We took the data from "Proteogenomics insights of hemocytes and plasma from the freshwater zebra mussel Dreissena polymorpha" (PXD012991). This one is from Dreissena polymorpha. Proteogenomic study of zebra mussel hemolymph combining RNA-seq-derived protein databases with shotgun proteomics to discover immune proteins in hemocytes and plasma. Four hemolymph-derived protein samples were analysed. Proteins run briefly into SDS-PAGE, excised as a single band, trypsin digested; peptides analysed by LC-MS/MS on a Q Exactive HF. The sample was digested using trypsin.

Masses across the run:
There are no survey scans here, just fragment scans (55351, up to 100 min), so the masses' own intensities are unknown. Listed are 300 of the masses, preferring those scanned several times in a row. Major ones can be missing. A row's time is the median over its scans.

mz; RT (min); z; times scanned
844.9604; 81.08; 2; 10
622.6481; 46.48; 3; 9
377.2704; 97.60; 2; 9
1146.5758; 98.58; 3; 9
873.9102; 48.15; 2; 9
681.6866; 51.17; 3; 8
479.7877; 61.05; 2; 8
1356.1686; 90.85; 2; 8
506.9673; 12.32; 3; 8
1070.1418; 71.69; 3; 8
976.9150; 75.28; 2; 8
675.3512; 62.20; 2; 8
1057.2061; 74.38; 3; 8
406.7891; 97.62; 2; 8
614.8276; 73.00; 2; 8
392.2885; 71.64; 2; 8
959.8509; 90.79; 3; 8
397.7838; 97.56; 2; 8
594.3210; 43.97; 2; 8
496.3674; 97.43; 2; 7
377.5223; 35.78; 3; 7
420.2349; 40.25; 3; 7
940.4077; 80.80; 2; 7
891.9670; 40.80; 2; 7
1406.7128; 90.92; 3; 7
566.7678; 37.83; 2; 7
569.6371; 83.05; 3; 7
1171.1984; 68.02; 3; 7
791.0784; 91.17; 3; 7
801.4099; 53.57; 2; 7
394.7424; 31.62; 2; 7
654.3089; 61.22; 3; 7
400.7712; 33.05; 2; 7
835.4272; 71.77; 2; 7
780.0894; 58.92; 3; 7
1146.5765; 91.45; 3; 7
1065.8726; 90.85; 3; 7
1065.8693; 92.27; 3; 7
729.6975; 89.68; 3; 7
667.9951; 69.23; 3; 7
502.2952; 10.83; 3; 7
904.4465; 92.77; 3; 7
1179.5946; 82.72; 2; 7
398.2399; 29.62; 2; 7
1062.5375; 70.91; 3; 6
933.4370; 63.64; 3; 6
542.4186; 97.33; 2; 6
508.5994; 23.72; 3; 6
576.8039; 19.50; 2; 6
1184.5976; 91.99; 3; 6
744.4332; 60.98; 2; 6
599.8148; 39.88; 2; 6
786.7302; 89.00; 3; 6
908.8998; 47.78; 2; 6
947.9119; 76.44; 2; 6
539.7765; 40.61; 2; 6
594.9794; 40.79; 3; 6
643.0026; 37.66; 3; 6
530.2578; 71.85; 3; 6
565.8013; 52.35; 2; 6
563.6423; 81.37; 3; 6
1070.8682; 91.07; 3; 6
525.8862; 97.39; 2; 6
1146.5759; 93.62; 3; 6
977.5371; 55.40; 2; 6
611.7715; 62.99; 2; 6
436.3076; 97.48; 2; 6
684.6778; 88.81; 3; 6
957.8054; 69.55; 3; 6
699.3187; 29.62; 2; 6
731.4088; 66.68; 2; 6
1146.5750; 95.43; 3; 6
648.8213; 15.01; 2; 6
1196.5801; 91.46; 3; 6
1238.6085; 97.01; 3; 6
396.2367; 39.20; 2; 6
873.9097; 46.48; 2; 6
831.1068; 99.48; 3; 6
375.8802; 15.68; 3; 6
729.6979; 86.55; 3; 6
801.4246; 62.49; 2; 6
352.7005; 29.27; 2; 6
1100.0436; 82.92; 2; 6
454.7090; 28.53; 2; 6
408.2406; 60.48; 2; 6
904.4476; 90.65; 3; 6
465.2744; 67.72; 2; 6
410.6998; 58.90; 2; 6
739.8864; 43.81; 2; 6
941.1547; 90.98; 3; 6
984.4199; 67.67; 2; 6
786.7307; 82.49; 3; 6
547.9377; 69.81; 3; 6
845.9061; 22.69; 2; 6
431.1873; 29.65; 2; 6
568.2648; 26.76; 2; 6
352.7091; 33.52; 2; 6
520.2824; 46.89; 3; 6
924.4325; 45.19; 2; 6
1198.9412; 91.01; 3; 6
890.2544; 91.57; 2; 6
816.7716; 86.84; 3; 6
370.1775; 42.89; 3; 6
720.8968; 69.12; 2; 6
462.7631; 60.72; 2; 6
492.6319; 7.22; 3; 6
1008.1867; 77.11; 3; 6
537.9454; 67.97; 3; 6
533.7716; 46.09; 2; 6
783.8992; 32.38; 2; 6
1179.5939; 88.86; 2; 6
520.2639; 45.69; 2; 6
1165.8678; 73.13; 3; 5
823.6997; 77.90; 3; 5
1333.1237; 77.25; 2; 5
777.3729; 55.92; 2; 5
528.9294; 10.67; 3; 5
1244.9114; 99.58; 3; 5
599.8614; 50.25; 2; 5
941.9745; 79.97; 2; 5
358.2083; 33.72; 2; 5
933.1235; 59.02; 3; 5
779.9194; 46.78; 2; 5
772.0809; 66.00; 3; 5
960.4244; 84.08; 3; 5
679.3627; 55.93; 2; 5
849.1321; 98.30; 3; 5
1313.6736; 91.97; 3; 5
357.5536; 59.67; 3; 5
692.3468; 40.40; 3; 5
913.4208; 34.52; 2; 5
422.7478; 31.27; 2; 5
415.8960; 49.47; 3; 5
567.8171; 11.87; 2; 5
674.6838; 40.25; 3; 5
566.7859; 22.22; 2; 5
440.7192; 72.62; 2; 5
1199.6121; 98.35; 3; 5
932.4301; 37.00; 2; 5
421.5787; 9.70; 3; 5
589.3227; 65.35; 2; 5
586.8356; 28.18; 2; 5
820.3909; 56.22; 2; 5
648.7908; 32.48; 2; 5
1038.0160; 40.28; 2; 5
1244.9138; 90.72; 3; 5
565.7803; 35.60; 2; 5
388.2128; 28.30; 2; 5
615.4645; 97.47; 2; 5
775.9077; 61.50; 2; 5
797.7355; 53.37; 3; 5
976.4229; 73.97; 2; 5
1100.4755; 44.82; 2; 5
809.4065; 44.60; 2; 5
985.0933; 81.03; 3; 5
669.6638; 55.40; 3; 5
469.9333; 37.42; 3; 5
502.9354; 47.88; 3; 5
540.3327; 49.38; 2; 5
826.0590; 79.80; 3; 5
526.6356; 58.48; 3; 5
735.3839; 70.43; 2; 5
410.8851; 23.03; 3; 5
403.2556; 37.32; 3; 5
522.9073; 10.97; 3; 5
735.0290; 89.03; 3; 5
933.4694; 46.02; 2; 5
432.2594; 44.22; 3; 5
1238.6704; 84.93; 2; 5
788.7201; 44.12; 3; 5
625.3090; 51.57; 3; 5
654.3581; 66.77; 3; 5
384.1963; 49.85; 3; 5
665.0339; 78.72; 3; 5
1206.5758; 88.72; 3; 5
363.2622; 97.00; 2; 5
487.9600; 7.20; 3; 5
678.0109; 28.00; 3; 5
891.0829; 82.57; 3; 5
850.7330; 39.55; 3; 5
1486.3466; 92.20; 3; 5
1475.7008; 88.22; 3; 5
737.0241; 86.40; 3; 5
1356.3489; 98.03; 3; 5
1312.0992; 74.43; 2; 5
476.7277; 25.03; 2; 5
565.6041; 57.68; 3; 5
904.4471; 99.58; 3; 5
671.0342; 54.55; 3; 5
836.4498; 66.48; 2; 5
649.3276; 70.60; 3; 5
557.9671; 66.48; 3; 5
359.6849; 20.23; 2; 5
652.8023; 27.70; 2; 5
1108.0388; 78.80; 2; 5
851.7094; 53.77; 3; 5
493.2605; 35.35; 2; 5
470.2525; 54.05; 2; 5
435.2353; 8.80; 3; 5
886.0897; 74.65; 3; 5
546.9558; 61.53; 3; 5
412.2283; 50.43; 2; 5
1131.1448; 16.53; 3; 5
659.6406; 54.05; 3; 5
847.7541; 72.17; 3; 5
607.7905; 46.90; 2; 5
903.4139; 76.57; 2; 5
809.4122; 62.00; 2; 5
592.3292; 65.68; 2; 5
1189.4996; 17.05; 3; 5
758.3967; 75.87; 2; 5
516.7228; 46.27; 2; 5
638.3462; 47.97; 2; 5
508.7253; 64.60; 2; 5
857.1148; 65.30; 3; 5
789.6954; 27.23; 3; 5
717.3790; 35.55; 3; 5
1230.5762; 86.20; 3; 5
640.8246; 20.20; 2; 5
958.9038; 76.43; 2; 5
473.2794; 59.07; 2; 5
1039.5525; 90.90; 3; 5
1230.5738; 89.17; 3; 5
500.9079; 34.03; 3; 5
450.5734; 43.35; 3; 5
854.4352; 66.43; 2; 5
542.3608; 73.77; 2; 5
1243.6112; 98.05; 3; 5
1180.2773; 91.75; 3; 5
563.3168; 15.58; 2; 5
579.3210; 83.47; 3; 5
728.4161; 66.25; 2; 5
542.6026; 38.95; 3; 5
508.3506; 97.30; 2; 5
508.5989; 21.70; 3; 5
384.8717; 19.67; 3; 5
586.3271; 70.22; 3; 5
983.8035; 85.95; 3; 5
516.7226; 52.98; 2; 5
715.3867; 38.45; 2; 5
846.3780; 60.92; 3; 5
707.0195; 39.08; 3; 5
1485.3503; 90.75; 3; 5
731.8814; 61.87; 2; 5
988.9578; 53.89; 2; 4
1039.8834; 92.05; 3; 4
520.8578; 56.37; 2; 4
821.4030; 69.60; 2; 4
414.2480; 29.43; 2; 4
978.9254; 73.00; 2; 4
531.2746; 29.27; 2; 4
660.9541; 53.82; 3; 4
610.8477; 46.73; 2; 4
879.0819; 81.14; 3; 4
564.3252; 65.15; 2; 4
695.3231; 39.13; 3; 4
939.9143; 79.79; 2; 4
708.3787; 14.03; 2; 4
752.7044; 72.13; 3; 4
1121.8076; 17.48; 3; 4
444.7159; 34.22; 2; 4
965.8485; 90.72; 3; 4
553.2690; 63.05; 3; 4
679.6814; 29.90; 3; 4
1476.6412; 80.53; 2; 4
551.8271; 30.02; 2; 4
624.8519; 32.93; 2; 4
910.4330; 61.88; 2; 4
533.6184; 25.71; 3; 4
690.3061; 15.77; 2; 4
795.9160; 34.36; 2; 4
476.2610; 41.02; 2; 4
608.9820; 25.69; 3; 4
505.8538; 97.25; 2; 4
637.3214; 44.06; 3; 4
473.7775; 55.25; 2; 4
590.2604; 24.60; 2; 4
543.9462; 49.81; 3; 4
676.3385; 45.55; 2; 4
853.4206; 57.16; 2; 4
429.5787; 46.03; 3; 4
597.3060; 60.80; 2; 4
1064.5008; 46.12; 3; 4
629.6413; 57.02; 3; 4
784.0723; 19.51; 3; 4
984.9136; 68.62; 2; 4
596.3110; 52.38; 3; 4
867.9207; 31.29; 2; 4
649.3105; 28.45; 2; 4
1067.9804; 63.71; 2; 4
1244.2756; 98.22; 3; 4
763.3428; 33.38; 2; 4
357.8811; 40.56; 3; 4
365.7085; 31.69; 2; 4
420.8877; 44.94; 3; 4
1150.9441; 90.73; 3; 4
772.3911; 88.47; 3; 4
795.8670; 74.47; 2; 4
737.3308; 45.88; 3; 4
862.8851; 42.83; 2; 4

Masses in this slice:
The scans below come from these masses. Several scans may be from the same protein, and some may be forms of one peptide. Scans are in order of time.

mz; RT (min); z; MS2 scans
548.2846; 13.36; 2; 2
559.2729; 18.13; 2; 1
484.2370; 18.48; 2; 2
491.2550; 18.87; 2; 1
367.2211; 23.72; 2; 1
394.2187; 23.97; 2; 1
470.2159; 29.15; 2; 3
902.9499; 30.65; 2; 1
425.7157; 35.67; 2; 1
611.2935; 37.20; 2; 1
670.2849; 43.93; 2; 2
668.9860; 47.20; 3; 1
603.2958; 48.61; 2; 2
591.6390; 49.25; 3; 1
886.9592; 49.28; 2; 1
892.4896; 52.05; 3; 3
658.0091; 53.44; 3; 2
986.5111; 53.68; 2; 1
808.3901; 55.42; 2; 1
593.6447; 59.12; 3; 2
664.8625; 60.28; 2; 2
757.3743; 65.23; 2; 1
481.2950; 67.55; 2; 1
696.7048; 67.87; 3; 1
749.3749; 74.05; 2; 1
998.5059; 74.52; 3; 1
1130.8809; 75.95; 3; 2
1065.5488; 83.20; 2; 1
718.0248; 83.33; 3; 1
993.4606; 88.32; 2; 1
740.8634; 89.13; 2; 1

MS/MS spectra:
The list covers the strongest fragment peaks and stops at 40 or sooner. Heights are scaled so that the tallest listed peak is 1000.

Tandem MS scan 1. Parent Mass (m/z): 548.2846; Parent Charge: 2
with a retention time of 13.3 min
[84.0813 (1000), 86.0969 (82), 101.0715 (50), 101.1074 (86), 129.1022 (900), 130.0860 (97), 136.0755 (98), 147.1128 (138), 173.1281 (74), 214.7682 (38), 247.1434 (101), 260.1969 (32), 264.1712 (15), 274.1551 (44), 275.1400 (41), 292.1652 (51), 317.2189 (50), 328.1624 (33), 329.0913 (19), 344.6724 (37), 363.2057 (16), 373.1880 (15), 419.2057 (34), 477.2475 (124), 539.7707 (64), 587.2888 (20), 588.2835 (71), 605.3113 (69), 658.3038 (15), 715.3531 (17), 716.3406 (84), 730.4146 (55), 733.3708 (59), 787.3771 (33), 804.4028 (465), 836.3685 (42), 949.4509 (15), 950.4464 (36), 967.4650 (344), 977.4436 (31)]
Leading candidate: KYAQQC[Carbamidomethyl]GLK
Chance of being right: 99%
From: Uncharacterized protein (DPMN_037776, A0A9D4RML7)
Peak assignments:
imm. K-NH3: 84.08
y1-H2O: 129.10
y7: 804.40
y8: 967.47
y1: 147.11
y4: 477.25
imm. Y: 136.08
y1-NH3: 130.09
a1: 101.11
y6-NH3: 716.34
imm. L/I: 86.10
y5-NH3: 588.28
y5: 605.31
precursor-NH3^2: 539.77
y6: 733.37
b2: 292.17
imm. Q: 101.07
y3: 317.22
b2-H2O: 274.16
b7: 836.37
b2-NH3: 275.14
y8-NH3: 950.45
int. AQQ: 328.16
y7-NH3: 787.38
y2: 260.20
b3: 363.21
a2: 264.17
b8: 949.45

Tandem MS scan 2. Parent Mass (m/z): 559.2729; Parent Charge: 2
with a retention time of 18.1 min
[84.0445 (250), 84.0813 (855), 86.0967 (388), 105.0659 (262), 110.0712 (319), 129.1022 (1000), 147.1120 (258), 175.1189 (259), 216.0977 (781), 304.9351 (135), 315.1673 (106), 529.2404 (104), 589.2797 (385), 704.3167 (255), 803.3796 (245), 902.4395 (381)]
Leading candidate: SQVVDYGHGR
Chance of being right: 99%
From: WW domain-containing protein (DPMN_000681, A0A9D4MIG9)
Peak assignments:
b2: 216.10
y5: 589.28
y8: 902.44
imm. H: 110.07
y1: 175.12
y6: 704.32
imm. Q-NH3: 84.04
y7: 803.38
b3: 315.17

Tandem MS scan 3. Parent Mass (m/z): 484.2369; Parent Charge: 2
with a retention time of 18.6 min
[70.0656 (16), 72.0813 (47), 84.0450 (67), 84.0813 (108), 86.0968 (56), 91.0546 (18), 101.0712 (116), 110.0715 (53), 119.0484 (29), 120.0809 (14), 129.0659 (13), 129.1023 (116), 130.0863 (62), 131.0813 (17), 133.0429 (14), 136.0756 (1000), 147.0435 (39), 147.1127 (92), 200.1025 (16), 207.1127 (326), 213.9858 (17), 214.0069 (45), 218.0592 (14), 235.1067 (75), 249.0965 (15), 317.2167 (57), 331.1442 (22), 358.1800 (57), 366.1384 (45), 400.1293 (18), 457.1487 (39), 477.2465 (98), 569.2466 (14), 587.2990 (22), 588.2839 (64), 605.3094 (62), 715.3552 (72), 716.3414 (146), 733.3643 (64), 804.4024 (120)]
Against scan 1, the neutral mass is about 128.10 Da lighter. Shared peaks include scan 1's y1, y3, y4, y5, y6 and y7. Moved by the same mass: scan 1's b3 to 235.11 (b2 here).
Leading candidate: YAQQC[Carbamidomethyl]GLK
Chance of being right: 99%
From: Uncharacterized protein (DPMN_037776, A0A9D4RML7)
Peak assignments:
imm. Y: 136.08
a2: 207.11
y6-NH3: 716.34
y7: 804.40
y1-H2O: 129.10
imm. Q: 101.07
imm. K-NH3: 84.08
y4: 477.25
y1: 147.11
b2: 235.11
imm. Q-NH3: 84.05
y6: 733.36
y5-NH3: 588.28
y1-NH3: 130.09
y5: 605.31
y3: 317.22
imm. L/I: 86.10
int. C[Carbamidomethyl]GL: 331.14
int. AQ: 200.10
int. C[Carbamidomethyl]G: 218.06
imm. C(cam): 133.04

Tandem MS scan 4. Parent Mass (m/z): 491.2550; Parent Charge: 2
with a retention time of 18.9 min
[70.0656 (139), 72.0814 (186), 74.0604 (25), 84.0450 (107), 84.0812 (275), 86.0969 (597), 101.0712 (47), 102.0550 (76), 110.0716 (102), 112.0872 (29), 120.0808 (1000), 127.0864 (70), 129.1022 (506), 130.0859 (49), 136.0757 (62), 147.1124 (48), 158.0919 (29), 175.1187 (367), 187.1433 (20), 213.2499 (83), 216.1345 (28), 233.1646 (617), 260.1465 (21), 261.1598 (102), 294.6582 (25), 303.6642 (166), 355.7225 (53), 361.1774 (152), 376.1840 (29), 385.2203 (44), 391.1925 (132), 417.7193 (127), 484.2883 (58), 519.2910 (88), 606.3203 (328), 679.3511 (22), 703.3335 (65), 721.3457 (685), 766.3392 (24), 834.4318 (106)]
Leading candidate: FLDSKTDR
Chance of being right: 99%
From: methylmalonate-semialdehyde dehydrogenase (CoA acylating) (DPMN_094828, A0A9D4L5R8)
Peak assignments:
imm. F: 120.08
y6: 721.35
a2: 233.16
imm. L/I: 86.10
y1: 175.12
y5: 606.32
imm. K-NH3: 84.08
y5^2: 303.66
y6^2: 361.18
y3: 391.19
y7^2: 417.72
y7: 834.43
b2: 261.16
y4: 519.29
y6-H2O: 703.33
imm. R-NH3: 112.09
b3: 376.18
y1-NH3: 158.09
int. SK: 216.13
y5-H2O^2: 294.66
imm. T: 74.06
y4^2: 260.15

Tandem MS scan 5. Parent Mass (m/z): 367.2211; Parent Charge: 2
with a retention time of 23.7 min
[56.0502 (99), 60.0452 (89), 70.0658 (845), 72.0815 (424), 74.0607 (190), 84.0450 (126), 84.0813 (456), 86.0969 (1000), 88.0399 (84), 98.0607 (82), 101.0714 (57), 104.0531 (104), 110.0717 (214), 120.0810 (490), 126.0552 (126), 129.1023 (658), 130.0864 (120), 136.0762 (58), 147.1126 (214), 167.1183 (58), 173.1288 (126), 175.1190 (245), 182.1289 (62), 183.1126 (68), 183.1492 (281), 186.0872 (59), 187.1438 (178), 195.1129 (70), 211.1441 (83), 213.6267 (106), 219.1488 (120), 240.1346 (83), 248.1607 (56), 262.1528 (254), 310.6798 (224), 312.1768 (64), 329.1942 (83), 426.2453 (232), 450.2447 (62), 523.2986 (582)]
Leading candidate: IPPPPGR
Chance of being right: 80%
From: WW domain-containing protein (DPMN_000681, A0A9D4MIG9), if the peptide is right
Peak assignments:
imm. L/I: 86.10
imm. P: 70.07
y5: 523.30
a2: 183.15
y5^2: 262.15
y1: 175.12
y4: 426.25
y6^2: 310.68
y4^2: 213.63
b2: 211.14
y3: 329.19
int. PP: 195.11
int. PP-CO: 167.12

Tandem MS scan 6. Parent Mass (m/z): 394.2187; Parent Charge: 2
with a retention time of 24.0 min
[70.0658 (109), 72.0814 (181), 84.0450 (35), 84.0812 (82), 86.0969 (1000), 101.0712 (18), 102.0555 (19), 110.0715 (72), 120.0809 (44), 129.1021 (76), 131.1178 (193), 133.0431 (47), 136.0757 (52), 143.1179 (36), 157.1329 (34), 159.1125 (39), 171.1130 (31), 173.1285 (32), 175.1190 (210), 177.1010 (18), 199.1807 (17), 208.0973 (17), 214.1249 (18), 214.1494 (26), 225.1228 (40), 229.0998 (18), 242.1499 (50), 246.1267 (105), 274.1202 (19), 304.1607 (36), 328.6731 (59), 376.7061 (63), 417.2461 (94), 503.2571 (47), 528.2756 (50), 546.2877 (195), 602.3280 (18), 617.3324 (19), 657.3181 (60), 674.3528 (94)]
Leading candidate: GALELER
Chance of being right: 30%
Competing matches: GALEIER (30%)
I/L variants: identical fragment masses.
From: Intersectin 1 (SH3 domain protein) (DPMN_052598, A0A9D4HPG9), if the peptide is right
Peak assignments under the best match:
imm. L/I: 86.10
y1: 175.12
y4: 546.29
y3: 417.25
y4-H2O: 528.28
b3: 242.15
y2: 304.16
imm. E-H2O: 84.05
imm. E: 102.06
a2: 101.07

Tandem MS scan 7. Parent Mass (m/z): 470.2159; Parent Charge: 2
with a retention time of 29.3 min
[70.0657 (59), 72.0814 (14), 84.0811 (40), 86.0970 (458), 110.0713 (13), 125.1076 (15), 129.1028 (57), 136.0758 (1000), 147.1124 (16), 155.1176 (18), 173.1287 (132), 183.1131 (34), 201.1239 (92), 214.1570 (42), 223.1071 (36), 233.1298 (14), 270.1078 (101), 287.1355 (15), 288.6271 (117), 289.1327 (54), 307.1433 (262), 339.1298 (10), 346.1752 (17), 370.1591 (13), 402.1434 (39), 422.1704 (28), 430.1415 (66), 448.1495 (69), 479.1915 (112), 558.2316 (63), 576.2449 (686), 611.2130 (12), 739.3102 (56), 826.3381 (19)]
Leading candidate: LSYPGDC[Carbamidomethyl]K
Chance of being right: 99%
From: Uncharacterized protein (DPMN_037776, A0A9D4RML7)
Peak assignments:
imm. Y: 136.08
y5: 576.24
imm. L/I: 86.10
y2: 307.14
a2: 173.13
y5^2: 288.63
y4: 479.19
int. PGD: 270.11
b2: 201.12
int. PGDC[Carbamidomethyl]: 430.14
y5-H2O: 558.23
imm. P: 70.07
y1-H2O: 129.10
y6: 739.31
y2-H2O: 289.13
imm. K-NH3: 84.08
b2-H2O: 183.11
y3: 422.17
y7: 826.34
b3-H2O: 346.18
y1: 147.11
y6^2: 370.16

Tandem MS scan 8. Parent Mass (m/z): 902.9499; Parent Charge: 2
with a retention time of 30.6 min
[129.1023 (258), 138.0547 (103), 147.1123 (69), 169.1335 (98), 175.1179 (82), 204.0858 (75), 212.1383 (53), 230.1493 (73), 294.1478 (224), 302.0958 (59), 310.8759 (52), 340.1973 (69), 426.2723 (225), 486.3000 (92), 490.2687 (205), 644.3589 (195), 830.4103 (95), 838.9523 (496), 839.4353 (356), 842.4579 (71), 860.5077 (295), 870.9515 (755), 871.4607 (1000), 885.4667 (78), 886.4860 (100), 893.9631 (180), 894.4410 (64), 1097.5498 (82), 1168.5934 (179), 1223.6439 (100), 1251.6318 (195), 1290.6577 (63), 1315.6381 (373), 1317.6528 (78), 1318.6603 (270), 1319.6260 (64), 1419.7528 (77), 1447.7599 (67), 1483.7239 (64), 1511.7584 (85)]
Leading candidate: GEDATVTRPAVAM[Oxidation]PVM[Oxidation]K
Chance of being right: 90%
From: methylmalonate-semialdehyde dehydrogenase (CoA acylating) (DPMN_094828, A0A9D4L5R8)
Peak assignments:
precursor-CH4SO^2 13C: 871.46
precursor-CH4SO^2: 870.95
b13: 1315.64
y1-H2O: 129.10
y4-CH4SO: 426.27
y2: 294.15
y4: 490.27
b13-CH4SO: 1251.63
b12: 1168.59
b8: 830.41
b15: 1511.76
b11: 1097.55
y2-CH4SO: 230.15
y1: 147.11
b15-CH4SO: 1447.76
precursor-NH3^2: 894.44
b3: 302.10

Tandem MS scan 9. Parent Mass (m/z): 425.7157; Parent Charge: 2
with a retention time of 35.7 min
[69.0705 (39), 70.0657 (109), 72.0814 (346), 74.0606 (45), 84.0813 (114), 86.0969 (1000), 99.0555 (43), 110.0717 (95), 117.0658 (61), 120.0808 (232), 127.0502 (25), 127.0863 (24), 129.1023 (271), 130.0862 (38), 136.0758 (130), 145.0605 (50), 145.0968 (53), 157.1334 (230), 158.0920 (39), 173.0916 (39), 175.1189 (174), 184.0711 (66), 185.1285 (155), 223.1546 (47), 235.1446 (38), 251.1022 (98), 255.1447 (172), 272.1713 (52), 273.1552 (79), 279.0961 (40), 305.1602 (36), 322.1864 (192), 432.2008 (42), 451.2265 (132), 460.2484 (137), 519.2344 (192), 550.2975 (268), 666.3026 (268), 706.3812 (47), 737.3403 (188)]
Leading candidate: IAFSC[Carbamidomethyl]PR
Chance of being right: 99%
From: VOC domain-containing protein (DPMN_010722, A0A9D4RZC1)
Peak assignments:
imm. L/I: 86.10
y5: 666.30
imm. F: 120.08
a2: 157.13
y4: 519.23
y6: 737.34
y1: 175.12
y2-NH3: 255.14
b2: 185.13
imm. P: 70.07
y2: 272.17
y3: 432.20
y1-NH3: 158.09

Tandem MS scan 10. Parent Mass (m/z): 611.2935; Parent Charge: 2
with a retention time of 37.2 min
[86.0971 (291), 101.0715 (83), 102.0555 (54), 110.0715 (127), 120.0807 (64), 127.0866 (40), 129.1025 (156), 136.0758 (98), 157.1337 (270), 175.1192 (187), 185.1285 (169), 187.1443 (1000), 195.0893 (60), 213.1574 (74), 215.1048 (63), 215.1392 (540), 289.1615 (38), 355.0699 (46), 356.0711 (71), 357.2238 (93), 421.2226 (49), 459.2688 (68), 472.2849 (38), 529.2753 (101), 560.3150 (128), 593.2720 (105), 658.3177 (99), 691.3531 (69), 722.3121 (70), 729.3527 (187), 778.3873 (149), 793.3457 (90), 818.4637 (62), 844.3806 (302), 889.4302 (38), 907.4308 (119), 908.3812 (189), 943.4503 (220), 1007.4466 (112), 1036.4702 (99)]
Leading candidate: TLVDAEGDVM[Oxidation]R
Chance of being right: 99%
From: methylmalonate-semialdehyde dehydrogenase (CoA acylating) (DPMN_094828, A0A9D4L5R8)
Peak assignments:
a2: 187.14
b2: 215.14
y8-CH4SO: 844.38
imm. L/I: 86.10
y9-CH4SO: 943.45
y8: 908.38
y7-CH4SO: 729.35
y1: 175.12
y9: 1007.45
y5: 593.27
y5-CH4SO: 529.28
y6-CH4SO: 658.32
y3-CH4SO: 357.22
y7: 793.35
y6: 722.31
int. VD: 215.10
imm. E: 102.06
y3: 421.22

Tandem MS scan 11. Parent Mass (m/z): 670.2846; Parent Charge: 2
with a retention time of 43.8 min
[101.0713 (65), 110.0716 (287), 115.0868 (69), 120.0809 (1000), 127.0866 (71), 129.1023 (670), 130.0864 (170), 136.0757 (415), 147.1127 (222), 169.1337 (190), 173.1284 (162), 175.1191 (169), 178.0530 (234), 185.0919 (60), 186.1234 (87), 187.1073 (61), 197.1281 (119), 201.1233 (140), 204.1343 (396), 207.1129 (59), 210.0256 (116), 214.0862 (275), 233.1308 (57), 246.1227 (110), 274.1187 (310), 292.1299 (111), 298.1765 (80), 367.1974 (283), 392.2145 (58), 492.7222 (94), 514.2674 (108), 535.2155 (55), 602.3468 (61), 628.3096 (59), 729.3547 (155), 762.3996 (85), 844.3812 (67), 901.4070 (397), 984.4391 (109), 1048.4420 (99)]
Leading candidate: GSFM[Oxidation]GDTNFYGK
Chance of being right: 99%
From: methylmalonate-semialdehyde dehydrogenase (CoA acylating) (DPMN_094828, A0A9D4L5R8)
Peak assignments:
imm. F: 120.08
y1-H2O: 129.10
imm. Y: 136.08
y8: 901.41
y2: 204.13
b3-H2O: 274.12
y3: 367.20
y1: 147.11
y1-NH3: 130.09
y6: 729.35
b3: 292.13
y9-CH4SO: 984.44
y4: 514.27
y9: 1048.44
y2-H2O: 186.12
y7: 844.38
y2-NH3: 187.11
y5: 628.31

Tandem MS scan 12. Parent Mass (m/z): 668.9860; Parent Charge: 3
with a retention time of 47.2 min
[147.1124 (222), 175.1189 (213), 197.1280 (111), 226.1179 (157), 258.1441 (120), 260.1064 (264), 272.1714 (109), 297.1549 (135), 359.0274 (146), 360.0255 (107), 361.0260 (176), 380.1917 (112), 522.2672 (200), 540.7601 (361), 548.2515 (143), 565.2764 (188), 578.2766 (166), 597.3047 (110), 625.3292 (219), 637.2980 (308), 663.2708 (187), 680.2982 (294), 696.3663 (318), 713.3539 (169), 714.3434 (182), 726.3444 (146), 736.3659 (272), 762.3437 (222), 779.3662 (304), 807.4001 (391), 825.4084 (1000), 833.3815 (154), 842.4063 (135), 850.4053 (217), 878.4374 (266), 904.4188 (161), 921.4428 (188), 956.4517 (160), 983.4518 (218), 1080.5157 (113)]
Leading candidate: VPQATQAEMQAAVDSC[Carbamidomethyl]K[Carbamyl]K
Chance of being right: 85%
From: methylmalonate-semialdehyde dehydrogenase (CoA acylating) (DPMN_094828, A0A9D4L5R8)
Peak assignments:
b8: 825.41
b8-H2O: 807.40
b7: 696.37
y6: 779.37
y5: 680.30
int. MQ: 260.11
y1: 147.11
y6-NH3: 762.34
b6: 625.33
y7: 850.41
y8: 921.44
y4: 565.28
y5-NH3: 663.27
y8-NH3: 904.42
b9: 956.45
int. PQ: 226.12
y7-NH3: 833.38
y4-NH3: 548.25
int. PQA: 297.15
b2: 197.13

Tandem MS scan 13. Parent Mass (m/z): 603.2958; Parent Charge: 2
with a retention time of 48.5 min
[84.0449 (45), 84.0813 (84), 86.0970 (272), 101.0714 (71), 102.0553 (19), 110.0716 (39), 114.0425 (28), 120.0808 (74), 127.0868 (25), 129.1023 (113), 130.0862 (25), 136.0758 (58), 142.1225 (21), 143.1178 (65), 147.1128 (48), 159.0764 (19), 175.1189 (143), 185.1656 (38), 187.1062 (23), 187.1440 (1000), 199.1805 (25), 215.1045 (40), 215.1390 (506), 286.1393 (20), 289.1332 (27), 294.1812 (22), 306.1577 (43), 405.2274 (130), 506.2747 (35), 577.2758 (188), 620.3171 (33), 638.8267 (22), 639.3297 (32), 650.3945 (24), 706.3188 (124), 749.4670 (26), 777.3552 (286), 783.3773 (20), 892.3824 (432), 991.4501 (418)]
Compared with scan 10, the neutral mass is about 16.00 Da lighter. Shared peaks include scan 10's b2 and y1. Shifted by that mass: that scan's y3 to 405.23, y5 to 577.28, y6 to 706.32, y7 to 777.36, y8 to 892.38.
Leading candidate: TLVDAEGDVMR
Chance of being right: 99%
From: methylmalonate-semialdehyde dehydrogenase (CoA acylating) (DPMN_094828, A0A9D4L5R8)
Peak assignments:
a2: 187.14
b2: 215.14
y8: 892.38
y9: 991.45
y7: 777.36
imm. L/I: 86.10
y5: 577.28
y1: 175.12
y3: 405.23
y6: 706.32
imm. E-H2O: 84.04
y2: 306.16
int. VD: 215.10
y2-NH3: 289.13
int. VD-CO: 187.11
int. VDA: 286.14
imm. E: 102.06

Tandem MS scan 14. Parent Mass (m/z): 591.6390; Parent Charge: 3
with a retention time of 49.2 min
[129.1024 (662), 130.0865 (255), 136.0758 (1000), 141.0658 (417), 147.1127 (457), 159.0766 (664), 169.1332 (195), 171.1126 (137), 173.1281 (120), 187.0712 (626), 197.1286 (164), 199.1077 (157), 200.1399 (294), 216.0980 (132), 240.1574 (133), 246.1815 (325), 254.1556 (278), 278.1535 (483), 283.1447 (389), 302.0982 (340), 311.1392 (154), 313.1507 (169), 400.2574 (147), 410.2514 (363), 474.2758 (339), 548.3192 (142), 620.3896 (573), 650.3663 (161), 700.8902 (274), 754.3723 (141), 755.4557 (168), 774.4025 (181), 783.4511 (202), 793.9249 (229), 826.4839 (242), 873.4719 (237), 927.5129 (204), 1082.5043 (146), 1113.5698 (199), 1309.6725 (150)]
Leading candidate: GEDATVTRPAVAMPVMK
Chance of being right: 90%
From: methylmalonate-semialdehyde dehydrogenase (CoA acylating) (DPMN_094828, A0A9D4L5R8)
Peak assignments:
a2: 159.08
y1-H2O: 129.10
b2: 187.07
y2: 278.15
y1: 147.11
b3: 302.10
y4: 474.28
y13^2: 700.89
y1-NH3: 130.09
y15^2: 793.92
y12^2: 650.37

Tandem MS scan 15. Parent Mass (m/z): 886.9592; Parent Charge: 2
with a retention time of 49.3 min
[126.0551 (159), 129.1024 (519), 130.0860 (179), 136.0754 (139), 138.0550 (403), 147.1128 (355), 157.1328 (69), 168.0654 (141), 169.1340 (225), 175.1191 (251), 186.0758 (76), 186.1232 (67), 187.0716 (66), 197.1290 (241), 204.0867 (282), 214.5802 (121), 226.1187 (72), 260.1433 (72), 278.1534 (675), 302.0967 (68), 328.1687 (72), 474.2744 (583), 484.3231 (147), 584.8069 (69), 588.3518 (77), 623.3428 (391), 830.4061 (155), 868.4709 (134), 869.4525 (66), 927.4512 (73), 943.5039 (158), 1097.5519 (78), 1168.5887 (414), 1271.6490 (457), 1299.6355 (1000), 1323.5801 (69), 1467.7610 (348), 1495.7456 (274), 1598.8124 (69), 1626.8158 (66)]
The same neutral mass as scan 14, in a different charge state and at about the same time. Shared peaks include that scan's b2, b3, y1, y2 and y4.
Leading candidate: GEDATVTRPAVAMPVMK
Chance of being right: 98%
From: methylmalonate-semialdehyde dehydrogenase (CoA acylating) (DPMN_094828, A0A9D4L5R8)
Peak assignments:
b13: 1299.64
y2: 278.15
y4: 474.27
y1-H2O: 129.10
a13: 1271.65
b12: 1168.59
y1: 147.11
a15: 1467.76
b15: 1495.75
int. PV: 197.13
int. PV-CO: 169.13
y1-NH3: 130.09
y9: 943.50
b8: 830.41
b11: 1097.55
b9: 927.45
y2-H2O: 260.14
int. MPV: 328.17
a16: 1598.81
b12^2: 584.81
b3: 302.10
b16: 1626.82
b2: 187.07

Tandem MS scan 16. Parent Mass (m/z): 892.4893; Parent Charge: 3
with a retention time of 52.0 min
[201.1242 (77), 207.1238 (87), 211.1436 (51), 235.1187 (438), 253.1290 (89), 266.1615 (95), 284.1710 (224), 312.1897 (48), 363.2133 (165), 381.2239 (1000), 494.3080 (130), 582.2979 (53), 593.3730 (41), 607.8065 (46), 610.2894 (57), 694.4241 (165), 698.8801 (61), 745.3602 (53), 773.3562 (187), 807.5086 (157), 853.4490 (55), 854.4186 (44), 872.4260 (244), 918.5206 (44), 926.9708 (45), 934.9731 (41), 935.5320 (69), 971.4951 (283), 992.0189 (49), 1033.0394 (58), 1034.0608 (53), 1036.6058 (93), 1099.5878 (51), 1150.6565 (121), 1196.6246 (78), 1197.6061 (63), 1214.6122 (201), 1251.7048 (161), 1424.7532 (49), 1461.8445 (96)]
Leading candidate: VTAGGSHYVVKDPLTNTQITVIPHK
Chance of being right: 99%
From: Uncharacterized protein (DPMN_037776, A0A9D4RML7)
Peak assignments:
y3: 381.22
int. PH: 235.12
b10: 971.50
b9: 872.43
y2: 284.17
b12: 1214.61
b8: 773.36
y3-H2O: 363.21
y6: 694.42
y11: 1251.70
y7: 807.51
y4: 494.31
y10: 1150.66
y13: 1461.84
y2-H2O: 266.16
y9: 1036.61
int. PH-CO: 207.12
b2: 201.12
b20-H2O^2: 1033.04
b7: 610.29
a8: 745.36
a7: 582.30
int. PL: 211.14
b11: 1099.59
b14: 1424.75
int. PLT: 312.19
b12^2: 607.81
b9-H2O: 854.42
b18^2: 934.97
y5: 593.37

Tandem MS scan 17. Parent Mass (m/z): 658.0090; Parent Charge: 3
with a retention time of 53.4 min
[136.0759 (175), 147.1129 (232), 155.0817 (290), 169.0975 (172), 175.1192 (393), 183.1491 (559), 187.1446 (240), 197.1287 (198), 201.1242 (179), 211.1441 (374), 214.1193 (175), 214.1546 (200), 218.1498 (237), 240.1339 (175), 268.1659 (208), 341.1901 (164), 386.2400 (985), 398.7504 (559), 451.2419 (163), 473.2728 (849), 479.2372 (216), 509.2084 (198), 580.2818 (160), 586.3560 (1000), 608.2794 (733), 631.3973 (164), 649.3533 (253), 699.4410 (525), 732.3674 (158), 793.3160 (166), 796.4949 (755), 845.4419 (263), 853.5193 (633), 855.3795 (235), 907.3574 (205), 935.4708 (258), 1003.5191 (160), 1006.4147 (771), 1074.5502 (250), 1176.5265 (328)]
Leading candidate: VNAGHEPDADLGPLISPAAK
Chance of being right: 99%
From: methylmalonate-semialdehyde dehydrogenase (CoA acylating) (DPMN_094828, A0A9D4L5R8)
Peak assignments:
y6: 586.36
y4: 386.24
y5: 473.27
b10: 1006.41
y8: 796.49
b6: 608.28
y9: 853.52
int. PL-CO: 183.15
y8^2: 398.75
y7: 699.44
int. PL: 211.14
b12: 1176.53
int. GP: 155.08
y2: 218.15
y1: 147.11
b5: 479.24
int. LGP: 268.17
y2-NH3: 201.12
int. PAA: 240.13
b2: 214.12
int. PA: 169.10
a5: 451.24
a6: 580.28

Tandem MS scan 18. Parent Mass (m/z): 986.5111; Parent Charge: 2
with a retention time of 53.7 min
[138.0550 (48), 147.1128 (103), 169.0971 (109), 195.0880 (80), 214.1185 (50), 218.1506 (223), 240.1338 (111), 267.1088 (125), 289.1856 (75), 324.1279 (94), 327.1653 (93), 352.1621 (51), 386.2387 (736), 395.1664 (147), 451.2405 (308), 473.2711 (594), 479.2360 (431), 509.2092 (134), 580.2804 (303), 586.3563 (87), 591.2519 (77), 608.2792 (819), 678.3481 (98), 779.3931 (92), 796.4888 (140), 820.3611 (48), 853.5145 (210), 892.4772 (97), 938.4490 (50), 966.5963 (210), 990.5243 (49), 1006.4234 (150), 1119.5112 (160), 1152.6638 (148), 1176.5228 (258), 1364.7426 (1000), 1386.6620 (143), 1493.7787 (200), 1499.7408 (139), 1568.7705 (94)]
The same neutral mass as scan 17, at another charge and at about the same time. The peaks in common include scan 17's b12, y1, y2, y4, y5, y6, y8 and y9.
Leading candidate: VNAGHEPDADLGPLISPAAK
Chance of being right: 99%
From: methylmalonate-semialdehyde dehydrogenase (CoA acylating) (DPMN_094828, A0A9D4L5R8)
Peak assignments:
y14: 1364.74
b6: 608.28
y4: 386.24
y5: 473.27
b5: 479.24
a5: 451.24
a6: 580.28
b12: 1176.52
y2: 218.15
y9: 853.51
y10: 966.60
y15: 1493.78
b11: 1119.51
b10: 1006.42
y12: 1152.66
int. AGHE: 395.17
b14: 1386.66
y8: 796.49
b15: 1499.74
int. HE: 267.11
int. PAA: 240.13
int. PA: 169.10
y1: 147.11
int. GHE: 324.13
b16-H2O: 1568.77
int. SPAA: 327.17
y6: 586.36
int. GH: 195.09
b6-NH3: 591.25
y3: 289.19
b2: 214.12
b8: 820.36

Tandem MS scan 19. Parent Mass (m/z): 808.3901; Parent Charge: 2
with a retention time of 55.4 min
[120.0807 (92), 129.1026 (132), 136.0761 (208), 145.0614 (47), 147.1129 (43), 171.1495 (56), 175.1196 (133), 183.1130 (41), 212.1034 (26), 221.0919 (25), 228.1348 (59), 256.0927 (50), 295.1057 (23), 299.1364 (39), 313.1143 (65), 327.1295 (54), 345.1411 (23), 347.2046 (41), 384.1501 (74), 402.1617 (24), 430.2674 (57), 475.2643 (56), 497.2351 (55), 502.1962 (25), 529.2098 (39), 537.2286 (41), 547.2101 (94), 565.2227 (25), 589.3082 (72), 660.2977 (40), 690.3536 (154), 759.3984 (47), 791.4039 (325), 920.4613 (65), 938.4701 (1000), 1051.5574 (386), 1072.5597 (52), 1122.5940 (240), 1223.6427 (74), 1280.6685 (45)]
Leading candidate: YGN[Deamidated]GTAIFTTNGATAR
Chance of being right: 98%
From: methylmalonate-semialdehyde dehydrogenase (CoA acylating) (DPMN_094828, A0A9D4L5R8)
Peak assignments:
y9: 938.47
y10: 1051.56
y8: 791.40
y11: 1122.59
imm. Y: 136.08
y7: 690.35
y1: 175.12
imm. F: 120.08
y12: 1223.64
y6: 589.31
y9-H2O: 920.46
y5: 475.26
y13: 1280.67
a6: 537.23
y3: 347.20
b7-H2O: 660.30
b2: 221.09
b6: 565.22
int. N[Deamidated]GTA: 345.14

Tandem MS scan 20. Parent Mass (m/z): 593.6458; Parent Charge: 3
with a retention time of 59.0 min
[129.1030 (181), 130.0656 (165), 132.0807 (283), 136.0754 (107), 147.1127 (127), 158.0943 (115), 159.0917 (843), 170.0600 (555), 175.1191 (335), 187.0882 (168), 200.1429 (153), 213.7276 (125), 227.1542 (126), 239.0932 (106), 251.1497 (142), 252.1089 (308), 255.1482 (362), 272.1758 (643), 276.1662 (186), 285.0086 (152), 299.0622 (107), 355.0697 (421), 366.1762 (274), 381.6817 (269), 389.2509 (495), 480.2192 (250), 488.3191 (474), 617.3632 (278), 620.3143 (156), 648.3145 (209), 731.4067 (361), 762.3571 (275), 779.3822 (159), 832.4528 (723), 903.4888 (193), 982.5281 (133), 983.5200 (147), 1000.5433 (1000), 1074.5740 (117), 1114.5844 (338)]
Leading candidate: WIDLHNPATNEVITR
Chance of being right: 99%
From: methylmalonate-semialdehyde dehydrogenase (CoA acylating) (DPMN_094828, A0A9D4L5R8)
Peak assignments:
y9: 1000.54
imm. W: 159.09
y7: 832.45
a2: 272.18
y3: 389.25
y4: 488.32
y6: 731.41
y10: 1114.58
y1: 175.12
int. HN: 252.11
y5: 617.36
b6-NH3: 762.36
int. DLH: 366.18
b6-NH3^2: 381.68
int. DLHN: 480.22
y8: 903.49
y2: 276.17
b6: 779.38
y9-NH3: 983.52
int. LH: 251.15
y9-H2O: 982.53
y1-NH3: 158.09

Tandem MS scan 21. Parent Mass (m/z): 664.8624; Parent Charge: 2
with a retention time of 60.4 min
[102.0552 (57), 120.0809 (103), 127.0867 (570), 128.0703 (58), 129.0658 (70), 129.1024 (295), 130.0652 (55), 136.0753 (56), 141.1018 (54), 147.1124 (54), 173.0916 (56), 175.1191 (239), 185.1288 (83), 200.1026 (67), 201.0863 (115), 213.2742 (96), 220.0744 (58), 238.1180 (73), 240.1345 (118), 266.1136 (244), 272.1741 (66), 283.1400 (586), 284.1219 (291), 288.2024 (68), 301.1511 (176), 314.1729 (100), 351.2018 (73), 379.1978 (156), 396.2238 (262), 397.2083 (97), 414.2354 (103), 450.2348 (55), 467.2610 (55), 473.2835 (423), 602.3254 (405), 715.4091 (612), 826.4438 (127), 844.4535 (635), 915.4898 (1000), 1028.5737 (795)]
Leading candidate: not identified

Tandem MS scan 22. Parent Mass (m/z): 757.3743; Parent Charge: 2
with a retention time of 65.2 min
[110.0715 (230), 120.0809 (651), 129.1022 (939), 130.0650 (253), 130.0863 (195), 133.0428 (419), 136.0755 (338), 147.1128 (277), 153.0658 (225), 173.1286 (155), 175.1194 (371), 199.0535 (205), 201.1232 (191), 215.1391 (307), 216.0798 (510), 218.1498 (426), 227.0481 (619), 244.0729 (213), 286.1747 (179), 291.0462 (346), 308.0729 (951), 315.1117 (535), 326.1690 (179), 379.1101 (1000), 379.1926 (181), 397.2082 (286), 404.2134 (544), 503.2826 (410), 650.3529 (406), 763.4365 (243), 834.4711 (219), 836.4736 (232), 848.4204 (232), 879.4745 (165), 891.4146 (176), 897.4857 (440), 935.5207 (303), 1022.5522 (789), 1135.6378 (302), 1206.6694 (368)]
Leading candidate: C[Carbamidomethyl]M[Oxidation]ALSTALFVGEAK
Chance of being right: 99%
From: methylmalonate-semialdehyde dehydrogenase (CoA acylating) (DPMN_094828, A0A9D4L5R8)
Peak assignments:
b3: 379.11
b2: 308.07
y1-H2O: 129.10
y10: 1022.55
imm. F: 120.08
y4: 404.21
b3-CH4SO: 315.11
y2: 218.15
a1: 133.04
y5: 503.28
y6: 650.35
y12: 1206.67
y9: 935.52
y11: 1135.64
y1: 147.11
y7: 763.44
y8: 834.47
b2-CH4SO: 244.07
y1-NH3: 130.09
y2-NH3: 201.12
int. TAL: 286.17

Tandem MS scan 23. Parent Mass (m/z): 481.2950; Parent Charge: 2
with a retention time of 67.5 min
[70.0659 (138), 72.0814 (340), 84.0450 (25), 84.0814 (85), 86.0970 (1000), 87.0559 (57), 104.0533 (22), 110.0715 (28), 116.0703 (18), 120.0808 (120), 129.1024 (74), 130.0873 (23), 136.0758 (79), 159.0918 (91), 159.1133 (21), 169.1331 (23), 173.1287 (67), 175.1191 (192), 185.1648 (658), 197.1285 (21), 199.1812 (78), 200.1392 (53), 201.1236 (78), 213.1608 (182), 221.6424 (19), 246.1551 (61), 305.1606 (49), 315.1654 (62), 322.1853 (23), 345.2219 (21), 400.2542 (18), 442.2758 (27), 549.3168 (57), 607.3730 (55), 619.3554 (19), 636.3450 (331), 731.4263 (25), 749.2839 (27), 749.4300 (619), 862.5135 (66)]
Leading candidate: VILSNIFR
Chance of being right: 95%
From: Cytochrome P450 (DPMN_034604, A0A9D4M8Y5)
Peak assignments:
imm. L/I: 86.10
a2: 185.16
y6: 749.43
imm. V: 72.08
y5: 636.35
y1: 175.12
b2: 213.16
imm. F: 120.08
int. LS: 201.12
int. LS-CO: 173.13
y7: 862.51
int. LSN: 315.17
y4: 549.32
imm. N: 87.06
y2-NH3: 305.16
y6-H2O: 731.43
y2: 322.19

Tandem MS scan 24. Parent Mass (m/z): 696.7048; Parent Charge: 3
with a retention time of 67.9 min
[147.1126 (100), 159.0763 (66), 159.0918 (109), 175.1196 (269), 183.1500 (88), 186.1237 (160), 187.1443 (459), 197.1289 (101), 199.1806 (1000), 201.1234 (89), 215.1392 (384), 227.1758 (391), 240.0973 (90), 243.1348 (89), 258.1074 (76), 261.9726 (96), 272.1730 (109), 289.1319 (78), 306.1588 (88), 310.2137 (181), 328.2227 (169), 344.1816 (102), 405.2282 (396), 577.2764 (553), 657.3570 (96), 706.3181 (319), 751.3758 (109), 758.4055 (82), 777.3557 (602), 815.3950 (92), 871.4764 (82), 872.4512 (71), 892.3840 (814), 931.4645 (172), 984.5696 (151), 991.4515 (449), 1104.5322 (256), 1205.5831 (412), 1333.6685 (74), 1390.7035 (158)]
Compared with scan 13, this peptide measures about 882.52 Da heavier. The peaks in common include scan 13's y1, y2, y3, y5, y6, y7, y8 and y9.
Leading candidate: LITLEQGKTLVDAEGDVMR
Chance of being right: 99%
From: methylmalonate-semialdehyde dehydrogenase (CoA acylating) (DPMN_094828, A0A9D4L5R8)
Peak assignments:
a2: 199.18
y8: 892.38
y7: 777.36
y5: 577.28
int. IT-CO: 187.14
y9: 991.45
y11: 1205.58
y3: 405.23
b2: 227.18
int. IT: 215.14
y6: 706.32
y1: 175.12
y10: 1104.53
b3-H2O: 310.21
y17^2: 931.46
b3: 328.22
int. GK: 186.12
y13: 1390.70
b9: 984.57
y14-NH3^2: 751.38
int. TLE: 344.18
int. IT-H2O: 197.13
y15-H2O^2: 815.40
int. EQ-H2O: 240.10
int. LE: 243.13
y2: 306.16
y2-NH3: 289.13
int. EQ: 258.11
y12: 1333.67

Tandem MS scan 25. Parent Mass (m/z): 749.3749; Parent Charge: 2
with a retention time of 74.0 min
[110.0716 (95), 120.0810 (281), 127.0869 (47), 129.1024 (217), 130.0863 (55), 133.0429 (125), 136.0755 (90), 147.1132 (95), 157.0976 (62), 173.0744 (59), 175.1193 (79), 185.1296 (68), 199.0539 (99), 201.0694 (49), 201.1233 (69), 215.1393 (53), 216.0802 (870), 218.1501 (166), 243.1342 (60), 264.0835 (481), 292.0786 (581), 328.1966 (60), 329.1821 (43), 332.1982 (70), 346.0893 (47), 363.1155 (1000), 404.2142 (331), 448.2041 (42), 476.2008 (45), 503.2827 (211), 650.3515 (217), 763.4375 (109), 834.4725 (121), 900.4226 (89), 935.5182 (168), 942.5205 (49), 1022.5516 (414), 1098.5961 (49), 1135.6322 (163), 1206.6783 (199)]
Against scan 22, this peptide measures about 16.00 Da lighter. The peaks in common include scan 22's y5, y6, y7, y8, y9, y10, y11 and y12. Moved by the same mass: scan 22's b2 to 292.08, b3 to 363.12.
Leading candidate: C[Carbamidomethyl]MALSTALFVGEAK
Chance of being right: 99%
From: methylmalonate-semialdehyde dehydrogenase (CoA acylating) (DPMN_094828, A0A9D4L5R8)
Peak assignments:
b3: 363.12
b2: 292.08
a2: 264.08
y10: 1022.55
y4: 404.21
imm. F: 120.08
y1-H2O: 129.10
y6: 650.35
y5: 503.28
y12: 1206.68
y9: 935.52
y2: 218.15
y11: 1135.63
a1: 133.04
y8: 834.47
y7: 763.44
y1: 147.11
int. ALF: 332.20
y2-NH3: 201.12
int. AL: 185.13
int. VG: 157.10
y1-NH3: 130.09
b4: 476.20
y3-H2O: 329.18
a4: 448.20

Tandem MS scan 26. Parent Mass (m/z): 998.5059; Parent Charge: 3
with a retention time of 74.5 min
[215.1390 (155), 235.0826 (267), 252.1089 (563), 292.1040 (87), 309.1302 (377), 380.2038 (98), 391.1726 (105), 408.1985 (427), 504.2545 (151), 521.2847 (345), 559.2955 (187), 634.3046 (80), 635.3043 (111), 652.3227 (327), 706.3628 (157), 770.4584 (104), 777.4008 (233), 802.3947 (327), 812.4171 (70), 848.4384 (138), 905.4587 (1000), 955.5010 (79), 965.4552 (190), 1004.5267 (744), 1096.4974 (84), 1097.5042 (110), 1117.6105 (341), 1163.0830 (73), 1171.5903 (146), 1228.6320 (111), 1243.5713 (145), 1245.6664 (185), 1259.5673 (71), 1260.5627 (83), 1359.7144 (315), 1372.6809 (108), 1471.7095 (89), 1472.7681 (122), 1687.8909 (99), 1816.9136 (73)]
Leading candidate: NHGVIMPDANKENTLNQLVGAAFGAAGQR
Chance of being right: 99%
From: methylmalonate-semialdehyde dehydrogenase (CoA acylating) (DPMN_094828, A0A9D4L5R8)
Peak assignments:
y10: 905.46
y11: 1004.53
b2: 252.11
b4: 408.20
b3: 309.13
b5: 521.28
y12: 1117.61
b6: 652.32
y14: 1359.71
b2-NH3: 235.08
y8: 777.40
y6: 559.30
y13: 1245.67
y7: 706.36
int. TL: 215.14
b5-NH3: 504.25
y23^2: 1171.59
y9: 848.44
y13-NH3: 1228.63
b4-NH3: 391.17
y17: 1687.89
a4: 380.20
b3-NH3: 292.10
y18: 1816.91
y23-NH3^2: 1163.08

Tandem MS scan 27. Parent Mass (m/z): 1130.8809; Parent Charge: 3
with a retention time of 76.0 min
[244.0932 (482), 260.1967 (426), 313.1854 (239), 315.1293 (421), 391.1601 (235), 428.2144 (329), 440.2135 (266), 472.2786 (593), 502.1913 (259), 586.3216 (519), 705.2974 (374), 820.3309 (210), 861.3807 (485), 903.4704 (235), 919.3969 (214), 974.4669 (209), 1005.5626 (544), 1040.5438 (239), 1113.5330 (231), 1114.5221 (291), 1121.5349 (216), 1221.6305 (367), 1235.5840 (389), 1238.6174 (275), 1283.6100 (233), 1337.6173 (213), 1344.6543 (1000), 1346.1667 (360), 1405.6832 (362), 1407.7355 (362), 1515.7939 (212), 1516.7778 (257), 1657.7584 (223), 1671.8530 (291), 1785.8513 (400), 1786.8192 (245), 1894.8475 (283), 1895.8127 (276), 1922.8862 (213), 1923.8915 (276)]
Leading candidate: LAQDAGFPDGAVNVIHGAHDAVNFIC[Carbamidomethyl]DNPDIK
Chance of being right: 90%
From: methylmalonate-semialdehyde dehydrogenase (CoA acylating) (DPMN_094828, A0A9D4L5R8)
Peak assignments:
y25^2: 1344.65
y4: 472.28
y5: 586.32
y7: 861.38
int. QD: 244.09
y2: 260.20
int. AQD: 315.13
y16: 1785.85
y10: 1235.58
y12: 1405.68
b4: 428.21
y17 13C: 1923.89
y23^2: 1238.62
int. NPDI: 440.21
b3: 313.19
int. DAGF: 391.16
y14: 1657.76
y9: 1121.53
y17: 1922.89
y8: 974.47

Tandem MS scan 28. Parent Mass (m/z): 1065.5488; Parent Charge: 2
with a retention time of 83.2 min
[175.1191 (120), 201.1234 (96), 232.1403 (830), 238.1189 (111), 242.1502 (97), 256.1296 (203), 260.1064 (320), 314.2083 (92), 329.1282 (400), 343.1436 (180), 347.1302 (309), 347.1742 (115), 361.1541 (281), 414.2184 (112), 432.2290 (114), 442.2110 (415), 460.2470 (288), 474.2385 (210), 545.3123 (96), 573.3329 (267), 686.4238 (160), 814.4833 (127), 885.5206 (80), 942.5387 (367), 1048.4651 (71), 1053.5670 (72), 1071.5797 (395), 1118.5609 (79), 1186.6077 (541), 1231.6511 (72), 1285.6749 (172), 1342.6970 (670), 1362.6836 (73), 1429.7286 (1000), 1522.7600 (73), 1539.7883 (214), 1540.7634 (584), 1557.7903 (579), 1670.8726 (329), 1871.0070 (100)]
Leading candidate: VC[Carbamidomethyl]SLIQSGVDEGAQLLLDGR
Chance of being right: 99%
From: methylmalonate-semialdehyde dehydrogenase (CoA acylating) (DPMN_094828, A0A9D4L5R8)
Peak assignments:
y14: 1429.73
y2: 232.14
y13: 1342.70
y15-NH3: 1540.76
y15: 1557.79
y11: 1186.61
b4-H2O: 442.21
b3-H2O: 329.13
y10: 1071.58
y9: 942.54
b2: 260.11
y4: 460.25
int. C[Carbamidomethyl]SL: 361.15
y5: 573.33
y15-H2O: 1539.79
int. C[Carbamidomethyl]SLI: 474.24
int. C[Carbamidomethyl]SL-H2O: 343.14
y12: 1285.67
y6: 686.42
y7: 814.48
y1: 175.12
int. IQ: 242.15
int. SL: 201.12
int. SLI: 314.21
y8: 885.52
y10-H2O: 1053.57

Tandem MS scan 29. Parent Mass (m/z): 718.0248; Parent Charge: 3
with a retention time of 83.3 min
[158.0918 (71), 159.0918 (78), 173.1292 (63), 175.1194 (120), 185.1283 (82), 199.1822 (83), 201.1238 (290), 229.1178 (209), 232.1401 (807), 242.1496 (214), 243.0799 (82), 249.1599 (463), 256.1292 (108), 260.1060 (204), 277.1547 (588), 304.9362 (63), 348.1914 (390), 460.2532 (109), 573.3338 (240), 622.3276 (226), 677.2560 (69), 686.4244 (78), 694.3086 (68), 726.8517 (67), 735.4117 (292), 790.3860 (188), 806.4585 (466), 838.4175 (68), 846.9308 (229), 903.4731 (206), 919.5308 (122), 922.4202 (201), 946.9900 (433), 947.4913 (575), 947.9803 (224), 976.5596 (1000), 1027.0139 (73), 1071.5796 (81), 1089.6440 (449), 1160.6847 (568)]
Against scan 28, this peptide measures about 21.97 Da heavier. The peaks in common include that scan's b2, y1, y2, y4, y5, y6 and y10.
Leading candidate: VC[Carbamidomethyl]SLIQSGVDEGAQLLLDGR + a sodium ion in place of a proton (+21.982 Da) (site open)
Chance of being right: 90%
From: methylmalonate-semialdehyde dehydrogenase (CoA acylating) (DPMN_094828, A0A9D4L5R8)
Peak assignments:
y2: 232.14
y18^2 13C: 947.49
y18^2: 946.99
y5: 573.33
y16^2: 846.93
y17^2: 903.47
b2: 260.11
y15^2: 790.39
y1: 175.12
y4: 460.25
y10: 1071.58
y6: 686.42
y19^2: 1027.01
y1-NH3: 158.09
y16-NH3^2: 838.42

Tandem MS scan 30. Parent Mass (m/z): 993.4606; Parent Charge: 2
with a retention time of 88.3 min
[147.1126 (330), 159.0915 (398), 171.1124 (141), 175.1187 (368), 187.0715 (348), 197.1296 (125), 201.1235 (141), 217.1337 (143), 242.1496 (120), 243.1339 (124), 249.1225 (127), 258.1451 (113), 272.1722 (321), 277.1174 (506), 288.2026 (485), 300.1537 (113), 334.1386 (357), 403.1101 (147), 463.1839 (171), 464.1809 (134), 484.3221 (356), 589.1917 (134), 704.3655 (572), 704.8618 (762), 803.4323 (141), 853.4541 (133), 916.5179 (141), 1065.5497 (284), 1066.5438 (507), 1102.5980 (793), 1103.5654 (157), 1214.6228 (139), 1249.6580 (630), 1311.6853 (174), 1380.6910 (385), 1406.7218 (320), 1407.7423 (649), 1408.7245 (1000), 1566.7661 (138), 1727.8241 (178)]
Leading candidate: QMC[Carbamidomethyl]WMFGELGFDVIPR
Chance of being right: 99%
From: Caspase family p20 domain-containing protein (DPMN_015866, A0A9D4NDG6)
Peak assignments:
y10: 1102.60
y11: 1249.66
imm. W: 159.09
y12: 1380.69
y1: 175.12
int. FGE: 334.14
y4: 484.32
y2: 272.17
b3-NH3: 403.11
y7: 803.43
y8: 916.52
y13: 1566.77
b4-NH3: 589.19
int. GEL: 300.15

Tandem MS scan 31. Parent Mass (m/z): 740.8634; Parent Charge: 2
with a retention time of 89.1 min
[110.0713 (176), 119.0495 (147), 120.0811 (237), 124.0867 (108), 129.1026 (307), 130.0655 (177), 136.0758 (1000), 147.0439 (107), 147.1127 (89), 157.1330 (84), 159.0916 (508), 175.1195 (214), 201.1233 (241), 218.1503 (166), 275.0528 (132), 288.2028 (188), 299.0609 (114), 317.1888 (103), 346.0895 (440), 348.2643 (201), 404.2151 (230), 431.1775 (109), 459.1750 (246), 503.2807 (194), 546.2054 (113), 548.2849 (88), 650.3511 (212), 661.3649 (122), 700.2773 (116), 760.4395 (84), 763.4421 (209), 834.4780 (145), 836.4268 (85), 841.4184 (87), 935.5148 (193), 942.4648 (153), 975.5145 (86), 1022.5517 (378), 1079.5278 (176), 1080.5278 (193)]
Compared with scan 25, this peptide measures about 17.02 Da lighter. Recurring here: that scan's y2, y4, y5, y6, y7, y8, y9 and y10. Moved by the same mass: that scan's b2 to 275.05, b3 to 346.09, b4 to 459.18.
Leading candidate: C[Pyro-carbamidomethyl]MALSTALFVGEAK
Chance of being right: 75%
From: methylmalonate-semialdehyde dehydrogenase (CoA acylating) (DPMN_094828, A0A9D4L5R8), if the peptide is right
Peak assignments:
b3: 346.09
y10: 1022.55
y1-H2O: 129.10
b4: 459.18
y2-NH3: 201.12
imm. F: 120.08
y4: 404.22
y6: 650.35
y7: 763.44
y5: 503.28
y9: 935.51
y2: 218.15
y8: 834.48
b2: 275.05
b7-H2O: 700.28
b5: 546.21
a4: 431.18
y1: 147.11

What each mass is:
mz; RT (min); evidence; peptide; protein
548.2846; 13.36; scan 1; KYAQQC[Carbamidomethyl]GLK; Uncharacterized protein (A0A9D4RML7)
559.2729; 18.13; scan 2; SQVVDYGHGR; WW domain-containing protein (A0A9D4MIG9)
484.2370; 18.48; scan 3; YAQQC[Carbamidomethyl]GLK; Uncharacterized protein (A0A9D4RML7)
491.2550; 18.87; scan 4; FLDSKTDR; methylmalonate-semialdehyde dehydrogenase (CoA acylating) (A0A9D4L5R8)
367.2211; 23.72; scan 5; IPPPPGR (uncertain); WW domain-containing protein (A0A9D4MIG9), if the peptide is right
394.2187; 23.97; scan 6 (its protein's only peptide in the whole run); GALELER (only a guess); Intersectin 1 (SH3 domain protein) (A0A9D4HPG9), if the peptide is right (rests on one peptide)
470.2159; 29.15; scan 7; LSYPGDC[Carbamidomethyl]K; Uncharacterized protein (A0A9D4RML7)
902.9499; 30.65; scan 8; GEDATVTRPAVAM[Oxidation]PVM[Oxidation]K; methylmalonate-semialdehyde dehydrogenase (CoA acylating) (A0A9D4L5R8)
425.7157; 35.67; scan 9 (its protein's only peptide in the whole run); IAFSC[Carbamidomethyl]PR; VOC domain-containing protein (A0A9D4RZC1) (rests on one peptide)
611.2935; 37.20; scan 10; TLVDAEGDVM[Oxidation]R; methylmalonate-semialdehyde dehydrogenase (CoA acylating) (A0A9D4L5R8)
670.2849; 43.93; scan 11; GSFM[Oxidation]GDTNFYGK; methylmalonate-semialdehyde dehydrogenase (CoA acylating) (A0A9D4L5R8)
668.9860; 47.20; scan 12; VPQATQAEMQAAVDSC[Carbamidomethyl]K[Carbamyl]K; methylmalonate-semialdehyde dehydrogenase (CoA acylating) (A0A9D4L5R8)
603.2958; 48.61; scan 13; TLVDAEGDVMR; methylmalonate-semialdehyde dehydrogenase (CoA acylating) (A0A9D4L5R8)
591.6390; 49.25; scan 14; GEDATVTRPAVAMPVMK; methylmalonate-semialdehyde dehydrogenase (CoA acylating) (A0A9D4L5R8)
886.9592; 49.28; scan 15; GEDATVTRPAVAMPVMK; methylmalonate-semialdehyde dehydrogenase (CoA acylating) (A0A9D4L5R8)
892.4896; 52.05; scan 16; VTAGGSHYVVKDPLTNTQITVIPHK; Uncharacterized protein (A0A9D4RML7)
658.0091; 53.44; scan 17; VNAGHEPDADLGPLISPAAK; methylmalonate-semialdehyde dehydrogenase (CoA acylating) (A0A9D4L5R8)
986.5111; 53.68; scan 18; VNAGHEPDADLGPLISPAAK; methylmalonate-semialdehyde dehydrogenase (CoA acylating) (A0A9D4L5R8)
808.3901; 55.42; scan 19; YGN[Deamidated]GTAIFTTNGATAR; methylmalonate-semialdehyde dehydrogenase (CoA acylating) (A0A9D4L5R8)
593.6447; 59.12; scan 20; WIDLHNPATNEVITR; methylmalonate-semialdehyde dehydrogenase (CoA acylating) (A0A9D4L5R8)
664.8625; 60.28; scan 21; no label; -
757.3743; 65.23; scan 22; C[Carbamidomethyl]M[Oxidation]ALSTALFVGEAK; methylmalonate-semialdehyde dehydrogenase (CoA acylating) (A0A9D4L5R8)
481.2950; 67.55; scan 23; VILSNIFR; Cytochrome P450 (A0A9D4M8Y5)
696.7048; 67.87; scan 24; LITLEQGKTLVDAEGDVMR; methylmalonate-semialdehyde dehydrogenase (CoA acylating) (A0A9D4L5R8)
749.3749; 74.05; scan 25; C[Carbamidomethyl]MALSTALFVGEAK; methylmalonate-semialdehyde dehydrogenase (CoA acylating) (A0A9D4L5R8)
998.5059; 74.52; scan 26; NHGVIMPDANKENTLNQLVGAAFGAAGQR; methylmalonate-semialdehyde dehydrogenase (CoA acylating) (A0A9D4L5R8)
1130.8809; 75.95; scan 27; LAQDAGFPDGAVNVIHGAHDAVNFIC[Carbamidomethyl]DNPDIK; methylmalonate-semialdehyde dehydrogenase (CoA acylating) (A0A9D4L5R8)
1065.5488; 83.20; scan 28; VC[Carbamidomethyl]SLIQSGVDEGAQLLLDGR; methylmalonate-semialdehyde dehydrogenase (CoA acylating) (A0A9D4L5R8)
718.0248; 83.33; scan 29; VC[Carbamidomethyl]SLIQSGVDEGAQLLLDGR + a sodium ion in place of a proton (+21.982 Da) (site open); methylmalonate-semialdehyde dehydrogenase (CoA acylating) (A0A9D4L5R8)
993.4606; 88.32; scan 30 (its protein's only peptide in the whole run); QMC[Carbamidomethyl]WMFGELGFDVIPR; Caspase family p20 domain-containing protein (A0A9D4NDG6) (rests on one peptide)
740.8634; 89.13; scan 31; C[Pyro-carbamidomethyl]MALSTALFVGEAK (uncertain); methylmalonate-semialdehyde dehydrogenase (CoA acylating) (A0A9D4L5R8), if the peptide is right

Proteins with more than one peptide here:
- Scans 1, 3, 7 and 16: 4 peptides of Uncharacterized protein (DPMN_037776, A0A9D4RML7). These scans cover residues 50-57 and 63-96 of its 163 residues.
- Scans 4, 8, 10, 11, 12, 13, 14, 15, 17, 18, 19, 20, 22, 24, 25, 26, 27, 28 and 29: 13 peptides of methylmalonate-semialdehyde dehydrogenase (CoA acylating) (DPMN_094828, A0A9D4L5R8). These scans cover residues 36-76, 110-128, 212-243, 276-318, 333-352, 355-374, 431-446, 477-488 and 506-522 of its 522 residues. Scan 31 may belong here too.